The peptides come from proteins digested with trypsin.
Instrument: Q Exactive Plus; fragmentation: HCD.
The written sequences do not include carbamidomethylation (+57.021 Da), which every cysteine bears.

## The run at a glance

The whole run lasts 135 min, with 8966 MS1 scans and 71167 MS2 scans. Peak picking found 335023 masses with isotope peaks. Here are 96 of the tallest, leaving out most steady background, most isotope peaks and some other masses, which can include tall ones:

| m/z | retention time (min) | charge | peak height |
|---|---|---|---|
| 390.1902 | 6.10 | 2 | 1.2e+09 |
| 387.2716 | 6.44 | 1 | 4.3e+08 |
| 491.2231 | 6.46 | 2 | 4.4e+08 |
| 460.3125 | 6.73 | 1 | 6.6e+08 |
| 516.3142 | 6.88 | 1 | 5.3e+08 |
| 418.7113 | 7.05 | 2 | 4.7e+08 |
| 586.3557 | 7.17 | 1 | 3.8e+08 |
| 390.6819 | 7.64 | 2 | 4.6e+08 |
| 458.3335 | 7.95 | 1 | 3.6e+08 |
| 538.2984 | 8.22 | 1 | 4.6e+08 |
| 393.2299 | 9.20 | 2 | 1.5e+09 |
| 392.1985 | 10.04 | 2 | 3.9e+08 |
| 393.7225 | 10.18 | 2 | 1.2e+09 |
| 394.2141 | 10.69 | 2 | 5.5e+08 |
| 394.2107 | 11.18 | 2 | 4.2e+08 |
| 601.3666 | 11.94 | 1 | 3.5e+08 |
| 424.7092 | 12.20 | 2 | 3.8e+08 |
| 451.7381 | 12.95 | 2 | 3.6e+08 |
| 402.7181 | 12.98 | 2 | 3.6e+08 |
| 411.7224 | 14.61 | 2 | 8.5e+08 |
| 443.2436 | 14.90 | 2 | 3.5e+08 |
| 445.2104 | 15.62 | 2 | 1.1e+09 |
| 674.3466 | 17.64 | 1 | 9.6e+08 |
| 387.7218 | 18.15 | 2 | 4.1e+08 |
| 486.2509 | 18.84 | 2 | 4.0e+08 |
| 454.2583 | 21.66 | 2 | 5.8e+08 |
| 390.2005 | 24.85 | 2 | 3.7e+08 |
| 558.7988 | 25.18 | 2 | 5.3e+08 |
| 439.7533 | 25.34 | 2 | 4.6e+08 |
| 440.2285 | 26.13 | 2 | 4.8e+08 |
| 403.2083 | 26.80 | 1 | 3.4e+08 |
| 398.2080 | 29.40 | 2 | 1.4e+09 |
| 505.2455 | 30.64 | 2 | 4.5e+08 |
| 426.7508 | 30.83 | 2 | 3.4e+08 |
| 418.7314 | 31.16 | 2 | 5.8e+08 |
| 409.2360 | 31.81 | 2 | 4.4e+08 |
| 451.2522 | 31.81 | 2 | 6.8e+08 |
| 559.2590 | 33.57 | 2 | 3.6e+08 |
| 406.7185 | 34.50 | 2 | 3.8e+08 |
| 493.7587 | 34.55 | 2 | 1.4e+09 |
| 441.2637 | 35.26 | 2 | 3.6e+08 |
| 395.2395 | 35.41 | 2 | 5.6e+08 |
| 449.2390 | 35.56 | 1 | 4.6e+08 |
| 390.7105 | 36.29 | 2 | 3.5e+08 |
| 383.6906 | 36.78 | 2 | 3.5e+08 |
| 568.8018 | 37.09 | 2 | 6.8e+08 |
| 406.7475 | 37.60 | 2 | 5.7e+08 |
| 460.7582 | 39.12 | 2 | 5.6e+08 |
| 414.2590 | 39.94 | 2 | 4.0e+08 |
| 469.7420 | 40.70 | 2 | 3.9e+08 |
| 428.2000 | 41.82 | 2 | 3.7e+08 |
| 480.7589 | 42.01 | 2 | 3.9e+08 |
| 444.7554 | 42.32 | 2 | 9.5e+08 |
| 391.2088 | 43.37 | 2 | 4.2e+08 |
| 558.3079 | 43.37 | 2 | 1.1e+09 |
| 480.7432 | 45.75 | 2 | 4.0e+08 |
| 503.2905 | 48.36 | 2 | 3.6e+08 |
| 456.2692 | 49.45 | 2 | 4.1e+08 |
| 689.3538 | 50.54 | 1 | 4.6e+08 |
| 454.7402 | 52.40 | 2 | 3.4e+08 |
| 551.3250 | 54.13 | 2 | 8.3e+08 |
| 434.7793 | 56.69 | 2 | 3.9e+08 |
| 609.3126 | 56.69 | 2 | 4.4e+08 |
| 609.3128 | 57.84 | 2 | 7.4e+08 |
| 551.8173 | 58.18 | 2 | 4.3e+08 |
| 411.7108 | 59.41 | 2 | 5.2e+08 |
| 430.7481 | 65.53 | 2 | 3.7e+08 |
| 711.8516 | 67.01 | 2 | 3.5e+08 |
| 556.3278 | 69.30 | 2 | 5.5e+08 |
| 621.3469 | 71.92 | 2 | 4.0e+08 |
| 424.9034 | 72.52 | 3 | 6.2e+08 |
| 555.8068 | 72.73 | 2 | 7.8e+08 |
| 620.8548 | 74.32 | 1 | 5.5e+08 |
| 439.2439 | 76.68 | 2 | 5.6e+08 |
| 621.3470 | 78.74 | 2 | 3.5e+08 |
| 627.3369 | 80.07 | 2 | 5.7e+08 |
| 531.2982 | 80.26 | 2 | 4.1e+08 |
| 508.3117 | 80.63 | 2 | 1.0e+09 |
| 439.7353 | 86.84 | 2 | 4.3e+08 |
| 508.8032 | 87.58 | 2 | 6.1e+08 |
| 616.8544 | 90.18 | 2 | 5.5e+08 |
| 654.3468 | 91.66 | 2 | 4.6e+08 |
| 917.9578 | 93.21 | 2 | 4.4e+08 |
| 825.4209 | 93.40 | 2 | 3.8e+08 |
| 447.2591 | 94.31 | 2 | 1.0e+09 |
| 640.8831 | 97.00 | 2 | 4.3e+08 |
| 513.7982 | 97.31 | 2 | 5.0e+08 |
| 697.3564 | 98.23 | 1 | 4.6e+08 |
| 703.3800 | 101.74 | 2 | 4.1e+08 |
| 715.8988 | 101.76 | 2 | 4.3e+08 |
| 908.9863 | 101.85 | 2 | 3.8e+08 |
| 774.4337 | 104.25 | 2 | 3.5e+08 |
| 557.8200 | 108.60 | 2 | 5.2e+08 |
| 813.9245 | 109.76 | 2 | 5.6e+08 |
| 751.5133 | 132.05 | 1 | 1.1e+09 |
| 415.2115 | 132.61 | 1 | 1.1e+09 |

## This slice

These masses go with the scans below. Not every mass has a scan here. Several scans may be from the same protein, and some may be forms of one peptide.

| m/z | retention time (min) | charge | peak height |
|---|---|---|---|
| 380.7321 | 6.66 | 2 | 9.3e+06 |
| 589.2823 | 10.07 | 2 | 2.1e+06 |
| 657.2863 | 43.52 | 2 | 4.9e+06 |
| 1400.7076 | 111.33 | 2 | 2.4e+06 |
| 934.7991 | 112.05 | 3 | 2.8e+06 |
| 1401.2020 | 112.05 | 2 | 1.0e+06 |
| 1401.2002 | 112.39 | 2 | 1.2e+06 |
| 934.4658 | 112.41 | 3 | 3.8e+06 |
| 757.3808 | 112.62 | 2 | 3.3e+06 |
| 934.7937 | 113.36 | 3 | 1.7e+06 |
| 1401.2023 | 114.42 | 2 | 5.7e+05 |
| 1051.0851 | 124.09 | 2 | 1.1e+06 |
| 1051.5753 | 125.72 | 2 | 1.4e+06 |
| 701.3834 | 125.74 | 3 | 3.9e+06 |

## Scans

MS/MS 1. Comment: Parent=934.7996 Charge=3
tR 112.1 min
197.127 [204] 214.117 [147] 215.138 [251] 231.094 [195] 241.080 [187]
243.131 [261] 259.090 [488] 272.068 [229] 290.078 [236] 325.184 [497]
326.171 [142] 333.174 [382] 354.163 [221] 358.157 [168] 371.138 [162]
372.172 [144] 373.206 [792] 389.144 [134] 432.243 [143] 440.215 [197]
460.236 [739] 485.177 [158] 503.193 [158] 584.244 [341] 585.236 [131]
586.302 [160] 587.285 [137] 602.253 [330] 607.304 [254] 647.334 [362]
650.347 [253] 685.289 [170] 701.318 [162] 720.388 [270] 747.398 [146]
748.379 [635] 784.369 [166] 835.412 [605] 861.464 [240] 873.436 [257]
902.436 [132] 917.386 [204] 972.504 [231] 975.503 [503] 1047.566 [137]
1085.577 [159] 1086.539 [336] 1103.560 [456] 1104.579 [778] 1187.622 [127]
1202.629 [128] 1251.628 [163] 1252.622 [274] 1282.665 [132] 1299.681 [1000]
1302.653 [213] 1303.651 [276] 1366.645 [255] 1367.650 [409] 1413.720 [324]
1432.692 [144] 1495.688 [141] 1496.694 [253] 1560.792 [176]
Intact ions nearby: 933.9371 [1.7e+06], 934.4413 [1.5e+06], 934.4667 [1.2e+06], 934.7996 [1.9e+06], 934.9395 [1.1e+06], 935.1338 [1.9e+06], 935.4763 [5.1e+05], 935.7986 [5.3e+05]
Best candidate: ECVNVTVDPVQFNPVQNLTGSAVGQ(deam)K picked at isotope +1, probability 90%
Fragment annotation: 197.127: internal PV, 214.117: internal VN, 215.138: internal LT, 272.068: b2-H2O, 290.078: b2, 325.184: internal PVQ, 333.174: y3, 371.138: b3-H2O, 389.144: b3, 432.243: y4, 485.177: b4-H2O, 503.193: b4, 584.244: b5-H2O, 585.236: b5-NH3, 602.253: b5, 647.334: y7, 650.347: y13^2+, 685.289: b6-H2O, 748.379: y8, 784.369: b7-H2O, 861.464: y9, 917.386: b8, 975.503: y10, 1086.539: y11-NH3, 1103.560: y11, 1202.629: y12, 1282.665: y13-NH3, 1299.681: y13, 1413.720: y14, 1560.792: y15

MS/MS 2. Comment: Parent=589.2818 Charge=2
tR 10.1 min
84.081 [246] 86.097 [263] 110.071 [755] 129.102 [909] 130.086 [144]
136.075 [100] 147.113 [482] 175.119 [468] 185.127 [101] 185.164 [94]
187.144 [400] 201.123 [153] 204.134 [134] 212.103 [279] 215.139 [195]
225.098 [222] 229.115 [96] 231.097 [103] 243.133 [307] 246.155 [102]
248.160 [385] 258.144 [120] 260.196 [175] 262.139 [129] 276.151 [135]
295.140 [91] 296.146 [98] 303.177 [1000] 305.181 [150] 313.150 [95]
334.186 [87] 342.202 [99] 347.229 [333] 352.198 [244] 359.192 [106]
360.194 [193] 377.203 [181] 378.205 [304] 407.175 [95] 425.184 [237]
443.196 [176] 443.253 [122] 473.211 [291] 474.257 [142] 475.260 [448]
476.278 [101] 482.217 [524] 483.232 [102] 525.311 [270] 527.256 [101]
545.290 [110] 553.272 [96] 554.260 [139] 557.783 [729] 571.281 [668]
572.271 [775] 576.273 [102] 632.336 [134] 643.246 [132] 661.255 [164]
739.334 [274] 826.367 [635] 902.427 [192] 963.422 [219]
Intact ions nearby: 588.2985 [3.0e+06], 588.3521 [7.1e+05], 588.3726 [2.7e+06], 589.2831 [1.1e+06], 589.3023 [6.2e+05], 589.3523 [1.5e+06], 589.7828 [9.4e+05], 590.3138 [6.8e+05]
Best candidate: TIHSYTGDQR, probability 99%
Fragment annotation: 86.097: imm. L/I, 110.071: imm. H, 136.075: imm. Y, 175.119: y1, 187.144: a2, 215.139: b2, 303.177: y2, 334.186: b3-H2O, 352.198: b3, 473.211: y8-H2O^2+, 482.217: y8^2+, 576.273: y5, 739.334: y6, 826.367: y7, 963.422: y8

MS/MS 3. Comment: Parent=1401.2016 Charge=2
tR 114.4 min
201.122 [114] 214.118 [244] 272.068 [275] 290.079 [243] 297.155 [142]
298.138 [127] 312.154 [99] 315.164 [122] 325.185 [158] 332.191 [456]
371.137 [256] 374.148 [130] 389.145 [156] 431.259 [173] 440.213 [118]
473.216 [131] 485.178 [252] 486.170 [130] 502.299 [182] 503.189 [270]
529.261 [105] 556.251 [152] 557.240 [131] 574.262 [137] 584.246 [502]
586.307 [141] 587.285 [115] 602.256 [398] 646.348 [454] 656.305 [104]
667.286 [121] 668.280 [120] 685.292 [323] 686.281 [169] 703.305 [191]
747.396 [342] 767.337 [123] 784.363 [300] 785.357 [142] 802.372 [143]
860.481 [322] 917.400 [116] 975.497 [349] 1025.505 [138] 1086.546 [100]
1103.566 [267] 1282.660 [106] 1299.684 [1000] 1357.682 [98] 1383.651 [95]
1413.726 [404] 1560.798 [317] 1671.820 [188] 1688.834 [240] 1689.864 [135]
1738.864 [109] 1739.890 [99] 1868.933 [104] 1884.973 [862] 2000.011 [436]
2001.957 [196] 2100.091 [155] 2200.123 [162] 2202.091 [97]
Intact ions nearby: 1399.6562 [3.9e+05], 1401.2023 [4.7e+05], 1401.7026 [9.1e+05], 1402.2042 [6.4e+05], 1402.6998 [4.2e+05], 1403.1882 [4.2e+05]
Best candidate: ECVNVTVDPVQFNPVQN(deam)LTGSAVGQK, probability 90%
Fragment annotation: 201.122: internal VT, 214.118: internal VN, 272.068: b2-H2O, 290.079: b2, 312.154: internal VDP, 315.164: y3-NH3, 325.185: internal PVQ, 332.191: y3, 371.137: b3-H2O, 374.148: internal CVN, 389.145: b3, 431.259: y4, 440.213: internal DPVQ, 473.216: internal CVNV, 485.178: b4-H2O, 502.299: y5, 503.189: b4, 574.262: a5, 584.246: b5-H2O, 602.256: b5, 646.348: y7, 685.292: b6-H2O, 686.281: b6-NH3, 703.305: b6, 747.396: y8, 784.363: b7-H2O, 802.372: b7, 860.481: y9, 917.400: b8, 975.497: y10, 1086.546: y11-NH3, 1103.566: y11, 1282.660: y13-NH3, 1299.684: y13, 1413.726: y14, 1560.798: y15, 1671.820: y16-NH3, 1688.834: y16, 1884.973: y18, 2000.011: y19, 2200.123: y21

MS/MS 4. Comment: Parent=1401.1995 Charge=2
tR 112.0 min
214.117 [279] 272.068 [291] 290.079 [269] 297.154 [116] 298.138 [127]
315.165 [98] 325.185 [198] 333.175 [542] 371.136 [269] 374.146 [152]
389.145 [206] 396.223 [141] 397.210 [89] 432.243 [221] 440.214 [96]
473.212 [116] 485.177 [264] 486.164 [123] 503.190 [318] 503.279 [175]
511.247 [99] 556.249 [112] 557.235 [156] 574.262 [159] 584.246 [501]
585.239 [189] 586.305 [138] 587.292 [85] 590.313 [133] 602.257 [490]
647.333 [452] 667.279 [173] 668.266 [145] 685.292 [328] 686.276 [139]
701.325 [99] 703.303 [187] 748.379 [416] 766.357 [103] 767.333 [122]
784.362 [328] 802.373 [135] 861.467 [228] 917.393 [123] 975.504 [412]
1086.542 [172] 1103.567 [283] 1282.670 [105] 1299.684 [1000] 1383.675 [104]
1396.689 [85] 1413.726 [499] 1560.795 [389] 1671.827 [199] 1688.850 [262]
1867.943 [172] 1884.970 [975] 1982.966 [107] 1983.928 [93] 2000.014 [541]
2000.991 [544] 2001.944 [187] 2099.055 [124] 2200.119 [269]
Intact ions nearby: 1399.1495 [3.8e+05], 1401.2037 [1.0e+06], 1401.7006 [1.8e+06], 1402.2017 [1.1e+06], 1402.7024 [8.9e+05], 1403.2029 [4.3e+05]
The same precursor as scan 3, but 2 min earlier. A modification may sit on another residue here, which would move the fragments between the two sites. The peaks in common include scan 3's y11, y13, y14, y15, y16, y18, y19 and y21.
Best candidate: ECVNVTVDPVQFNPVQNLTGSAVGQ(deam)K, probability 95%
Fragment annotation: 214.117: internal VN, 272.068: b2-H2O, 290.079: b2, 315.165: y3-H2O, 325.185: internal PVQ, 333.175: y3, 371.136: b3-H2O, 374.146: internal CVN, 389.145: b3, 432.243: y4, 440.214: internal DPVQ, 473.212: internal CVNV, 485.177: b4-H2O, 486.164: b4-NH3, 503.190: b4, 503.279: y5, 574.262: a5, 584.246: b5-H2O, 590.313: y6, 602.257: b5, 647.333: y7, 685.292: b6-H2O, 686.276: b6-NH3, 703.303: b6, 748.379: y8, 784.362: b7-H2O, 802.373: b7, 861.467: y9, 917.393: b8, 975.504: y10, 1086.542: y11-NH3, 1103.567: y11, 1299.684: y13, 1396.689: y14-NH3, 1413.726: y14, 1560.795: y15, 1671.827: y16-NH3, 1688.850: y16, 1867.943: y18-NH3, 1884.970: y18, 1982.966: y19-NH3, 2000.014: y19, 2099.055: y20, 2200.119: y21

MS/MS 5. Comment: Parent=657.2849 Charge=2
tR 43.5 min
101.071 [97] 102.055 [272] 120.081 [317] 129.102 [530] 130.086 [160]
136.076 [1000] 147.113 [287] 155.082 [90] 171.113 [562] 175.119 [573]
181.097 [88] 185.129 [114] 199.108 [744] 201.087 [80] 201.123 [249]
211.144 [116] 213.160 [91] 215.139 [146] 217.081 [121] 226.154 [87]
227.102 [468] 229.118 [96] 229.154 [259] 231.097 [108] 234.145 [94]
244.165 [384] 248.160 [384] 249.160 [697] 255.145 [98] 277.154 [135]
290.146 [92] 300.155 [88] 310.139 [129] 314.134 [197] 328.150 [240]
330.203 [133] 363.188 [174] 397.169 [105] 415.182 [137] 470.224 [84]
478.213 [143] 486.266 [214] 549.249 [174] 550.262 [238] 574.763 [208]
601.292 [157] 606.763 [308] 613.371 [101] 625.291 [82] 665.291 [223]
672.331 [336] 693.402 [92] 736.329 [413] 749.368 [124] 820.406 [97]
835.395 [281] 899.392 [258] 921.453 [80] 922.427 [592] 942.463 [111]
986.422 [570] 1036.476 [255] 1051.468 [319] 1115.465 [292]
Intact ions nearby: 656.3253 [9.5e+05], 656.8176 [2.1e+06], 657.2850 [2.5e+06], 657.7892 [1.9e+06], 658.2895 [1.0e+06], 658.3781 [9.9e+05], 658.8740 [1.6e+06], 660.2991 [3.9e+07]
Best candidate: TPESYADM(ox)LDR, probability 99%
Fragment annotation: 102.055: imm. E, 136.076: imm. Y, 171.113: a2, 175.119: y1, 181.097: b2-H2O, 199.108: b2, 290.146: y2, 300.155: a3, 310.139: b3-H2O, 314.134: internal PES, 328.150: b3, 397.169: b4-H2O, 415.182: b4, 486.266: y4-CH4SO, 550.262: y4, 574.763: y10-CH4SO^2+, 601.292: y5-CH4SO, 606.763: y10^2+, 625.291: parent-CH4SO^2+, 665.291: y5, 672.331: y6-CH4SO, 736.329: y6, 835.395: y7-CH4SO, 899.392: y7, 922.427: y8-CH4SO, 986.422: y8, 1051.468: y9-CH4SO, 1115.465: y9

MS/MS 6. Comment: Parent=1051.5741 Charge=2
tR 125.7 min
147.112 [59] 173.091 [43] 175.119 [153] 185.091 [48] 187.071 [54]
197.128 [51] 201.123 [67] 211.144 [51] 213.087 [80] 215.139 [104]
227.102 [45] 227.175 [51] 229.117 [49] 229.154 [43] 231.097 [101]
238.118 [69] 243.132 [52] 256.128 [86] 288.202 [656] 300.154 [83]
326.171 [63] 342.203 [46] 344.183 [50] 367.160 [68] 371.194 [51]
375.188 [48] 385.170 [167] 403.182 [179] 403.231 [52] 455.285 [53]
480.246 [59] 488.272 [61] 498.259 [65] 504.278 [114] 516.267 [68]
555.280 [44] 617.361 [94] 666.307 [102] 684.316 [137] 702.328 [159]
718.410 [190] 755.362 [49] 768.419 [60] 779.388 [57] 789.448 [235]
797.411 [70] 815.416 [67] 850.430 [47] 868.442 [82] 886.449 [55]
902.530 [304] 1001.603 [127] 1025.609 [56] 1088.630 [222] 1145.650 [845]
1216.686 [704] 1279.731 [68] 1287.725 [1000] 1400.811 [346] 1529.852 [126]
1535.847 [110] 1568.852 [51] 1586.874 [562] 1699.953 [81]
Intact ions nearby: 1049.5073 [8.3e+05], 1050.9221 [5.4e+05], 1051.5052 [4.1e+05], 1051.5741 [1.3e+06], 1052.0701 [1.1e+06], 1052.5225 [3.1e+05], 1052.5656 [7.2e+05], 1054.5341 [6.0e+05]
Best candidate: ATTQ(deam)IGEIAAGSVLATITDIR, probability 99%
Fragment annotation: 173.091: b2, 175.119: y1, 187.071: internal GE, 197.128: internal TI-H2O, 201.123: internal DI-CO, 213.087: internal TQ(deam)-H2O, 215.139: internal TI, 229.117: internal DI, 231.097: internal TQ(deam), 243.132: internal Q(deam)I, 256.128: b3-H2O, 288.202: y2, 300.154: internal Q(deam)IG, 326.171: internal TQ(deam)I-H2O, 344.183: internal TQ(deam)I, 371.194: internal GEIA, 375.188: a4, 385.170: b4-H2O, 403.182: b4, 403.231: y3, 488.272: a5, 498.259: b5-H2O, 504.278: y4, 516.267: b5, 555.280: b6-H2O, 617.361: y5, 684.316: b7-H2O, 702.328: b7, 718.410: y6, 789.448: y7, 797.411: b8-H2O, 815.416: b8, 868.442: b9-H2O, 886.449: b9, 902.530: y8, 1001.603: y9, 1088.630: y10, 1145.650: y11, 1216.686: y12, 1287.725: y13, 1400.811: y14, 1529.852: y15, 1568.852: y16-H2O, 1586.874: y16, 1699.953: y17

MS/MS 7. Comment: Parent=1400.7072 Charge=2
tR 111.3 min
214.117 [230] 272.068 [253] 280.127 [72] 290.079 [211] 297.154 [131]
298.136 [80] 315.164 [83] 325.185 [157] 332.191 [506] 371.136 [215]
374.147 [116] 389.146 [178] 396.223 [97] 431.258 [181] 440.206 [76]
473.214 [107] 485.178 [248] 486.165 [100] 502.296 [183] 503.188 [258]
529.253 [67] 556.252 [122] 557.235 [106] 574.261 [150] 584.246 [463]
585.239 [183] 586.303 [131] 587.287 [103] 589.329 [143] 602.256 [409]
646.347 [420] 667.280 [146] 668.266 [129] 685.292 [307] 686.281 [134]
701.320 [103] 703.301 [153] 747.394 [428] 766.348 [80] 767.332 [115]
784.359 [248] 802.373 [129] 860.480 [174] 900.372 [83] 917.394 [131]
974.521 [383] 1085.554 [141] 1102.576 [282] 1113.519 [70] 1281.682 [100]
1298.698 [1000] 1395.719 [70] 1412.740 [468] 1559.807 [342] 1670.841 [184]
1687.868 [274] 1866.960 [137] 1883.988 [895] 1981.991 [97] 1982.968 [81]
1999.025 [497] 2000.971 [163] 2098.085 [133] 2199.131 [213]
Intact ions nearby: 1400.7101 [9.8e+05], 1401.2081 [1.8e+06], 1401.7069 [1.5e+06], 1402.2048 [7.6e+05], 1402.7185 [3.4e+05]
Compared with scan 4, this peptide measures about 0.98 Da lighter. The peaks in common include that scan's b2, b3, b4, b5, b6, b7 and b8. Shifted by that mass: that scan's y3 to 332.191, y4 to 431.258, y5 to 502.296, y6 to 589.329, y7 to 646.347.
Best candidate: ECVNVTVDPVQFNPVQNLTGSAVGQK, probability 99%
Fragment annotation: 214.117: internal VN, 272.068: b2-H2O, 290.079: b2, 315.164: y3-NH3, 325.185: internal PVQ, 332.191: y3, 371.136: b3-H2O, 374.147: internal CVN, 389.146: b3, 431.258: y4, 473.214: internal CVNV, 485.178: b4-H2O, 486.165: b4-NH3, 502.296: y5, 503.188: b4, 574.261: a5, 584.246: b5-H2O, 589.329: y6, 602.256: b5, 646.347: y7, 685.292: b6-H2O, 686.281: b6-NH3, 703.301: b6, 747.394: y8, 784.359: b7-H2O, 802.373: b7, 860.480: y9, 900.372: b8-NH3, 917.394: b8, 974.521: y10, 1085.554: y11-NH3, 1102.576: y11, 1113.519: b10, 1281.682: y13-NH3, 1298.698: y13, 1395.719: y14-NH3, 1412.740: y14, 1559.807: y15, 1670.841: y16-NH3, 1687.868: y16, 1866.960: y18-NH3, 1883.988: y18, 1981.991: y19-NH3, 1999.025: y19, 2098.085: y20, 2199.131: y21

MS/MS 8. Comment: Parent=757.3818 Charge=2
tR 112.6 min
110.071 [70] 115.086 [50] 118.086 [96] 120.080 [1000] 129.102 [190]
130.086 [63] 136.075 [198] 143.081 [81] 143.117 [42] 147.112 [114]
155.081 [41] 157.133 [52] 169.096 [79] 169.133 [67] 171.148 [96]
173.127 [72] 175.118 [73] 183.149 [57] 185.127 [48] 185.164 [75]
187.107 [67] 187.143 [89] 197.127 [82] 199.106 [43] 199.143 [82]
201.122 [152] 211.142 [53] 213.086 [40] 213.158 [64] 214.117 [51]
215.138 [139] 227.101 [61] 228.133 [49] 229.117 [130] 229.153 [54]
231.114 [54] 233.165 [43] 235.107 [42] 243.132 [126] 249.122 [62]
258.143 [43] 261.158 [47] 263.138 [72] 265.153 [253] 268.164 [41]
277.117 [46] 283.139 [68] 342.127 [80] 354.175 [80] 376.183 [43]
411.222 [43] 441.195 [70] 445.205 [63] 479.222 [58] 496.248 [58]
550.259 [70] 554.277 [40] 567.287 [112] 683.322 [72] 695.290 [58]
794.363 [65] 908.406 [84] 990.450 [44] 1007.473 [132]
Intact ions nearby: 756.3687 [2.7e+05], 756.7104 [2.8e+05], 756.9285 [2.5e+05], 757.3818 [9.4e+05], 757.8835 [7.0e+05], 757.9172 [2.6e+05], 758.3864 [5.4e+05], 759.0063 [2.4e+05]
Best candidate: AAAPANAPEDVIEFV, probability 99%
Fragment annotation: 115.086: a2, 118.086: y1, 120.080: imm. F, 143.081: b2, 214.117: b3, 265.153: y2, 283.139: internal PAN, 342.127: internal PED, 354.175: internal APAN, 376.183: y3-H2O, 441.195: internal PEDV, 479.222: b6-NH3, 496.248: b6, 550.259: b7-NH3, 554.277: internal PEDVI, 567.287: b7, 683.322: internal PEDVIE, 908.406: b10, 990.450: b11-NH3, 1007.473: b11

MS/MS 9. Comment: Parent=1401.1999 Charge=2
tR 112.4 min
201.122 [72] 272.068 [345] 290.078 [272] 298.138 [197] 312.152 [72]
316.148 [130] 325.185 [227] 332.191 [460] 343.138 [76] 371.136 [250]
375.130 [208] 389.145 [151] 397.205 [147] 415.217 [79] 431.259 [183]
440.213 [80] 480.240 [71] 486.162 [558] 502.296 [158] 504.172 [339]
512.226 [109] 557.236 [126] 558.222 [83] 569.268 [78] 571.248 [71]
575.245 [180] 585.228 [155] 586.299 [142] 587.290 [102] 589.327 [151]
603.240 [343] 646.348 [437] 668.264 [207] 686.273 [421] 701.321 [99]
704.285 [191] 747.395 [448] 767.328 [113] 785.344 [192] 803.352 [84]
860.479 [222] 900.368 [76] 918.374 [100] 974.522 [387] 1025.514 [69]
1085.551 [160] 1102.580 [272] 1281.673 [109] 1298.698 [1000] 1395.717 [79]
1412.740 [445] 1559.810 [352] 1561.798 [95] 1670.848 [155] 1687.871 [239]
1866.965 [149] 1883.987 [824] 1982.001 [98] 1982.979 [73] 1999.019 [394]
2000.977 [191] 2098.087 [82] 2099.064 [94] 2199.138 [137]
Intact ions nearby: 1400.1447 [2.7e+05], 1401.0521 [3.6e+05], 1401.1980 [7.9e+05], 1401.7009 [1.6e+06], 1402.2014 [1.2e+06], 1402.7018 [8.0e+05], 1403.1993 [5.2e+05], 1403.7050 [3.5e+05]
The same precursor as scan 3, but 2 min earlier. A modification may sit on another residue here, which would move the fragments between the two sites. The peaks in common include scan 3's b2, b3, y3, y4, y5, y7, y8 and y9.
Best candidate: ECVN(deam)VTVDPVQFNPVQNLTGSAVGQK, probability 99%
Fragment annotation: 201.122: internal VT, 272.068: b2-H2O, 290.078: b2, 298.138: internal N(deam)VT-H2O, 312.152: internal VDP, 316.148: internal N(deam)VT, 325.185: internal PVQ, 332.191: y3, 371.136: b3-H2O, 375.130: internal CVN(deam), 389.145: b3, 415.217: internal VN(deam)VT, 431.259: y4, 440.213: internal DPVQ, 486.162: b4-H2O, 502.296: y5, 504.172: b4, 575.245: a5, 585.228: b5-H2O, 586.299: internal PVQFN, 589.327: y6, 603.240: b5, 646.348: y7, 686.273: b6-H2O, 704.285: b6, 747.395: y8, 785.344: b7-H2O, 803.352: b7, 860.479: y9, 900.368: b8-H2O, 918.374: b8, 974.522: y10, 1085.551: y11-NH3, 1102.580: y11, 1281.673: y13-NH3, 1298.698: y13, 1395.717: y14-NH3, 1412.740: y14, 1559.810: y15, 1670.848: y16-NH3, 1687.871: y16, 1866.965: y18-NH3, 1883.987: y18, 1982.001: y19-NH3, 1999.019: y19, 2098.087: y20, 2199.138: y21

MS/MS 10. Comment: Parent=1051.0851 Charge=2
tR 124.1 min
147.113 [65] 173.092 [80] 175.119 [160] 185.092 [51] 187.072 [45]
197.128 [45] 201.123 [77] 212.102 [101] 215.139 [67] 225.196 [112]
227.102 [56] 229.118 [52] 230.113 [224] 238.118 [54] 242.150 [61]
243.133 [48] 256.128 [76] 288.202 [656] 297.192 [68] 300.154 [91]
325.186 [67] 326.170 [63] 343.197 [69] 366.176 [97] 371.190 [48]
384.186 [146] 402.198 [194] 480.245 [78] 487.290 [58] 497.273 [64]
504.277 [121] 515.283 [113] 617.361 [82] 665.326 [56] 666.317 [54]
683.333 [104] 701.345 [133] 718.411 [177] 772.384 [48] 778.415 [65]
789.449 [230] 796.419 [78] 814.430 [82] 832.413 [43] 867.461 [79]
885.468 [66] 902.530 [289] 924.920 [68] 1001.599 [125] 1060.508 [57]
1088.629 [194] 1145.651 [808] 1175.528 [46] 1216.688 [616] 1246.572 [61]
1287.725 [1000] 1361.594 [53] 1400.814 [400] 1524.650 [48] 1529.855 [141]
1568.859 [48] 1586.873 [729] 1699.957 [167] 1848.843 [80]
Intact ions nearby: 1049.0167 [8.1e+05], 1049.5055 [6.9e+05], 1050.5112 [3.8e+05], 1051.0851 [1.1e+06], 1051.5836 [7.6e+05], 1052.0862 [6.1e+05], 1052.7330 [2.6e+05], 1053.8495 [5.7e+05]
Relative to scan 6, this peptide measures about 0.98 Da lighter. Recurring here: scan 6's y10, y11, y12, y13, y14, y15, y16 and y17. Moved by the same mass: scan 6's b4 to 402.198, b5 to 515.283, b7 to 701.345, b8 to 814.430, b9 to 885.468.
Best candidate: ATTQIGEIAAGSVLATITDIR, probability 90%
Fragment annotation: 173.092: b2, 175.119: y1, 187.072: internal GE, 197.128: internal TI-H2O, 201.123: internal DI-CO, 212.102: internal TQ-H2O, 215.139: internal TI, 229.118: internal DI, 230.113: internal TQ, 242.150: internal QI, 243.133: internal EI, 256.128: b3-H2O, 288.202: y2, 300.154: internal IGE, 325.186: internal TQI-H2O, 343.197: internal TQI, 371.190: internal GEIA, 384.186: b4-H2O, 402.198: b4, 487.290: a5, 497.273: b5-H2O, 504.277: y4, 515.283: b5, 617.361: y5, 683.333: b7-H2O, 701.345: b7, 718.411: y6, 789.449: y7, 796.419: b8-H2O, 814.430: b8, 867.461: b9-H2O, 885.468: b9, 902.530: y8, 1001.599: y9, 1088.629: y10, 1145.651: y11, 1216.688: y12, 1287.725: y13, 1400.814: y14, 1529.855: y15, 1568.859: y16-H2O, 1586.873: y16, 1699.957: y17

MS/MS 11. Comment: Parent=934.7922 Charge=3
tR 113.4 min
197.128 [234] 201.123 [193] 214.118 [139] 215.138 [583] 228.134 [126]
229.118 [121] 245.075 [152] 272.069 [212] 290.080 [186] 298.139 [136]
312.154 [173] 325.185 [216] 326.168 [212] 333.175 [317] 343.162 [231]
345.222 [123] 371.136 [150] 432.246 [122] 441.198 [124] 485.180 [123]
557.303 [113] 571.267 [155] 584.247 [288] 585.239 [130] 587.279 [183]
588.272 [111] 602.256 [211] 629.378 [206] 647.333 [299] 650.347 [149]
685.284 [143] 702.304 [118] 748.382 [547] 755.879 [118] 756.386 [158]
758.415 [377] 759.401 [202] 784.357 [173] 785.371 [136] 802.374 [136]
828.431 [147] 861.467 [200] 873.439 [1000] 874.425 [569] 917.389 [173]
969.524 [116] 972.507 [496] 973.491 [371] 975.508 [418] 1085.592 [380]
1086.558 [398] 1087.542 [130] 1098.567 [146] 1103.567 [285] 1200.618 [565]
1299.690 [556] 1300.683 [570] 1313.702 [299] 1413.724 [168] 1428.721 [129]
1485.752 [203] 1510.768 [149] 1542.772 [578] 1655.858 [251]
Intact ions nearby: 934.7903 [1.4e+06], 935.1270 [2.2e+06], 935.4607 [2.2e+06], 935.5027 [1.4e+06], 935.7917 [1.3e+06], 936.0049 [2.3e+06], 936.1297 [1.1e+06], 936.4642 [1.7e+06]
Against scan 3, the neutral mass is about 0.97 Da heavier. Shared peaks include that scan's b2, b5, b7, y10, y11, y13 and y14. Moved by the same mass: scan 3's y9 to 861.467.
Best candidate: ECVNVTVDPVQ(deam)FNPVQNLTGSAVGQ(deam)K, probability 60%; else ECVNVTVDPVQFNPVQNLTGSAVGQ(deam)K picked at isotope +1, probability 20%; else ECVNVTVDPVQFN(deam)PVQNLTGSAVGQ(deam)K, probability 15%
Fragment annotation, assuming the first: 228.134: internal AVG, 272.069: b2-H2O, 290.080: b2, 312.154: internal VDP, 325.185: internal PVQ, 326.168: internal PVQ(deam), 333.175: y3, 371.136: b3-H2O, 432.246: y4, 441.198: internal DPVQ(deam), 485.180: b4-H2O, 584.247: b5-H2O, 585.239: b5-NH3, 587.279: internal PVQ(deam)FN, 602.256: b5, 647.333: y7, 650.347: y13^2+, 748.382: y8, 784.357: b7-H2O, 802.374: b7, 861.467: y9, 975.508: y10, 1103.567: y11, 1299.690: y13, 1300.683: y13 13C, 1413.724: y14, 1542.772: y15-H2O

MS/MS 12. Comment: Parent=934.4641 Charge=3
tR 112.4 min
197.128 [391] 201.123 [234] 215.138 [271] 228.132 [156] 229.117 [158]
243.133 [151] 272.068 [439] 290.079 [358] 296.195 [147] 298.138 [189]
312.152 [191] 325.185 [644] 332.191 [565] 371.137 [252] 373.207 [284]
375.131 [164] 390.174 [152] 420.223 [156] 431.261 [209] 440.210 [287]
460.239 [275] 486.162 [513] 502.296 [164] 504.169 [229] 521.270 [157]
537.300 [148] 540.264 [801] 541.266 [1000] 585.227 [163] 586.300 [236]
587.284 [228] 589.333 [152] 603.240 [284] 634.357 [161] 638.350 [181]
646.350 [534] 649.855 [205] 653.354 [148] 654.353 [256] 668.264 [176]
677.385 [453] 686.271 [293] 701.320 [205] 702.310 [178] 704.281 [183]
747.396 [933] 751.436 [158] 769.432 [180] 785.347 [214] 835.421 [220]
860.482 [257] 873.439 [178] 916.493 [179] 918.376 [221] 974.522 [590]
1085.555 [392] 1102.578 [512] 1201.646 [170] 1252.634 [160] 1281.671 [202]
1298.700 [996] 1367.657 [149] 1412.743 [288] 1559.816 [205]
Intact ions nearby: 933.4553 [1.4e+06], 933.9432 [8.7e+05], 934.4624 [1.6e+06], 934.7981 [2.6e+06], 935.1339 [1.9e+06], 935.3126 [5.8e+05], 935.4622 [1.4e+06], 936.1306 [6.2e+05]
Same neutral mass as scan 9, in a different charge state and at about the same time. Shared peaks include that scan's y7, y8, y9, y10, y11, y13, y14 and y15.
Best candidate: ECVN(deam)VTVDPVQFNPVQNLTGSAVGQK, probability 99%
Fragment annotation: 197.128: internal PV, 201.123: internal VT, 215.138: internal LT, 228.132: internal VQ, 272.068: b2-H2O, 290.079: b2, 312.152: internal VDP, 325.185: internal PVQ, 332.191: y3, 371.137: b3-H2O, 375.131: internal CVN(deam), 390.174: internal QFN, 431.261: y4, 440.210: internal DPVQ, 486.162: b4-H2O, 502.296: y5, 504.169: b4, 585.227: b5-H2O, 589.333: y6, 603.240: b5, 646.350: y7, 649.855: y13^2+, 653.354: internal PVQNLT, 686.271: b6-H2O, 704.281: b6, 747.396: y8, 785.347: b7-H2O, 860.482: y9, 918.376: b8, 974.522: y10, 1085.555: y11-NH3, 1102.578: y11, 1201.646: y12, 1281.671: y13-NH3, 1298.700: y13, 1412.743: y14, 1559.816: y15

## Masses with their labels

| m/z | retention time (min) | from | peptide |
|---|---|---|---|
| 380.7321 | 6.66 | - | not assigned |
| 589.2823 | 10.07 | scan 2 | TIHSYTGDQR |
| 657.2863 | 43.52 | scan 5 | TPESYADM(ox)LDR |
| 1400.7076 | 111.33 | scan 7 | ECVNVTVDPVQFNPVQNLTGSAVGQK |
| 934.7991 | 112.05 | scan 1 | ECVNVTVDPVQFNPVQNLTGSAVGQ(deam)K picked at isotope +1 |
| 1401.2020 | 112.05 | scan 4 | ECVNVTVDPVQFNPVQNLTGSAVGQ(deam)K |
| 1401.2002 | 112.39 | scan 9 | ECVN(deam)VTVDPVQFNPVQNLTGSAVGQK |
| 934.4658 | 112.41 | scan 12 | ECVN(deam)VTVDPVQFNPVQNLTGSAVGQK |
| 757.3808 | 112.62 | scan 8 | AAAPANAPEDVIEFV |
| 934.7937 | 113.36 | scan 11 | ECVNVTVDPVQ(deam)FNPVQNLTGSAVGQ(deam)K (modification uncertain) |
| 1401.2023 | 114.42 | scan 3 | ECVNVTVDPVQFNPVQN(deam)LTGSAVGQK |
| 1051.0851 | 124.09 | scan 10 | ATTQIGEIAAGSVLATITDIR |
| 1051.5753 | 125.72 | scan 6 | ATTQ(deam)IGEIAAGSVLATITDIR |
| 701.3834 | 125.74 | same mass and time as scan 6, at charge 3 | ATTQ(deam)IGEIAAGSVLATITDIR |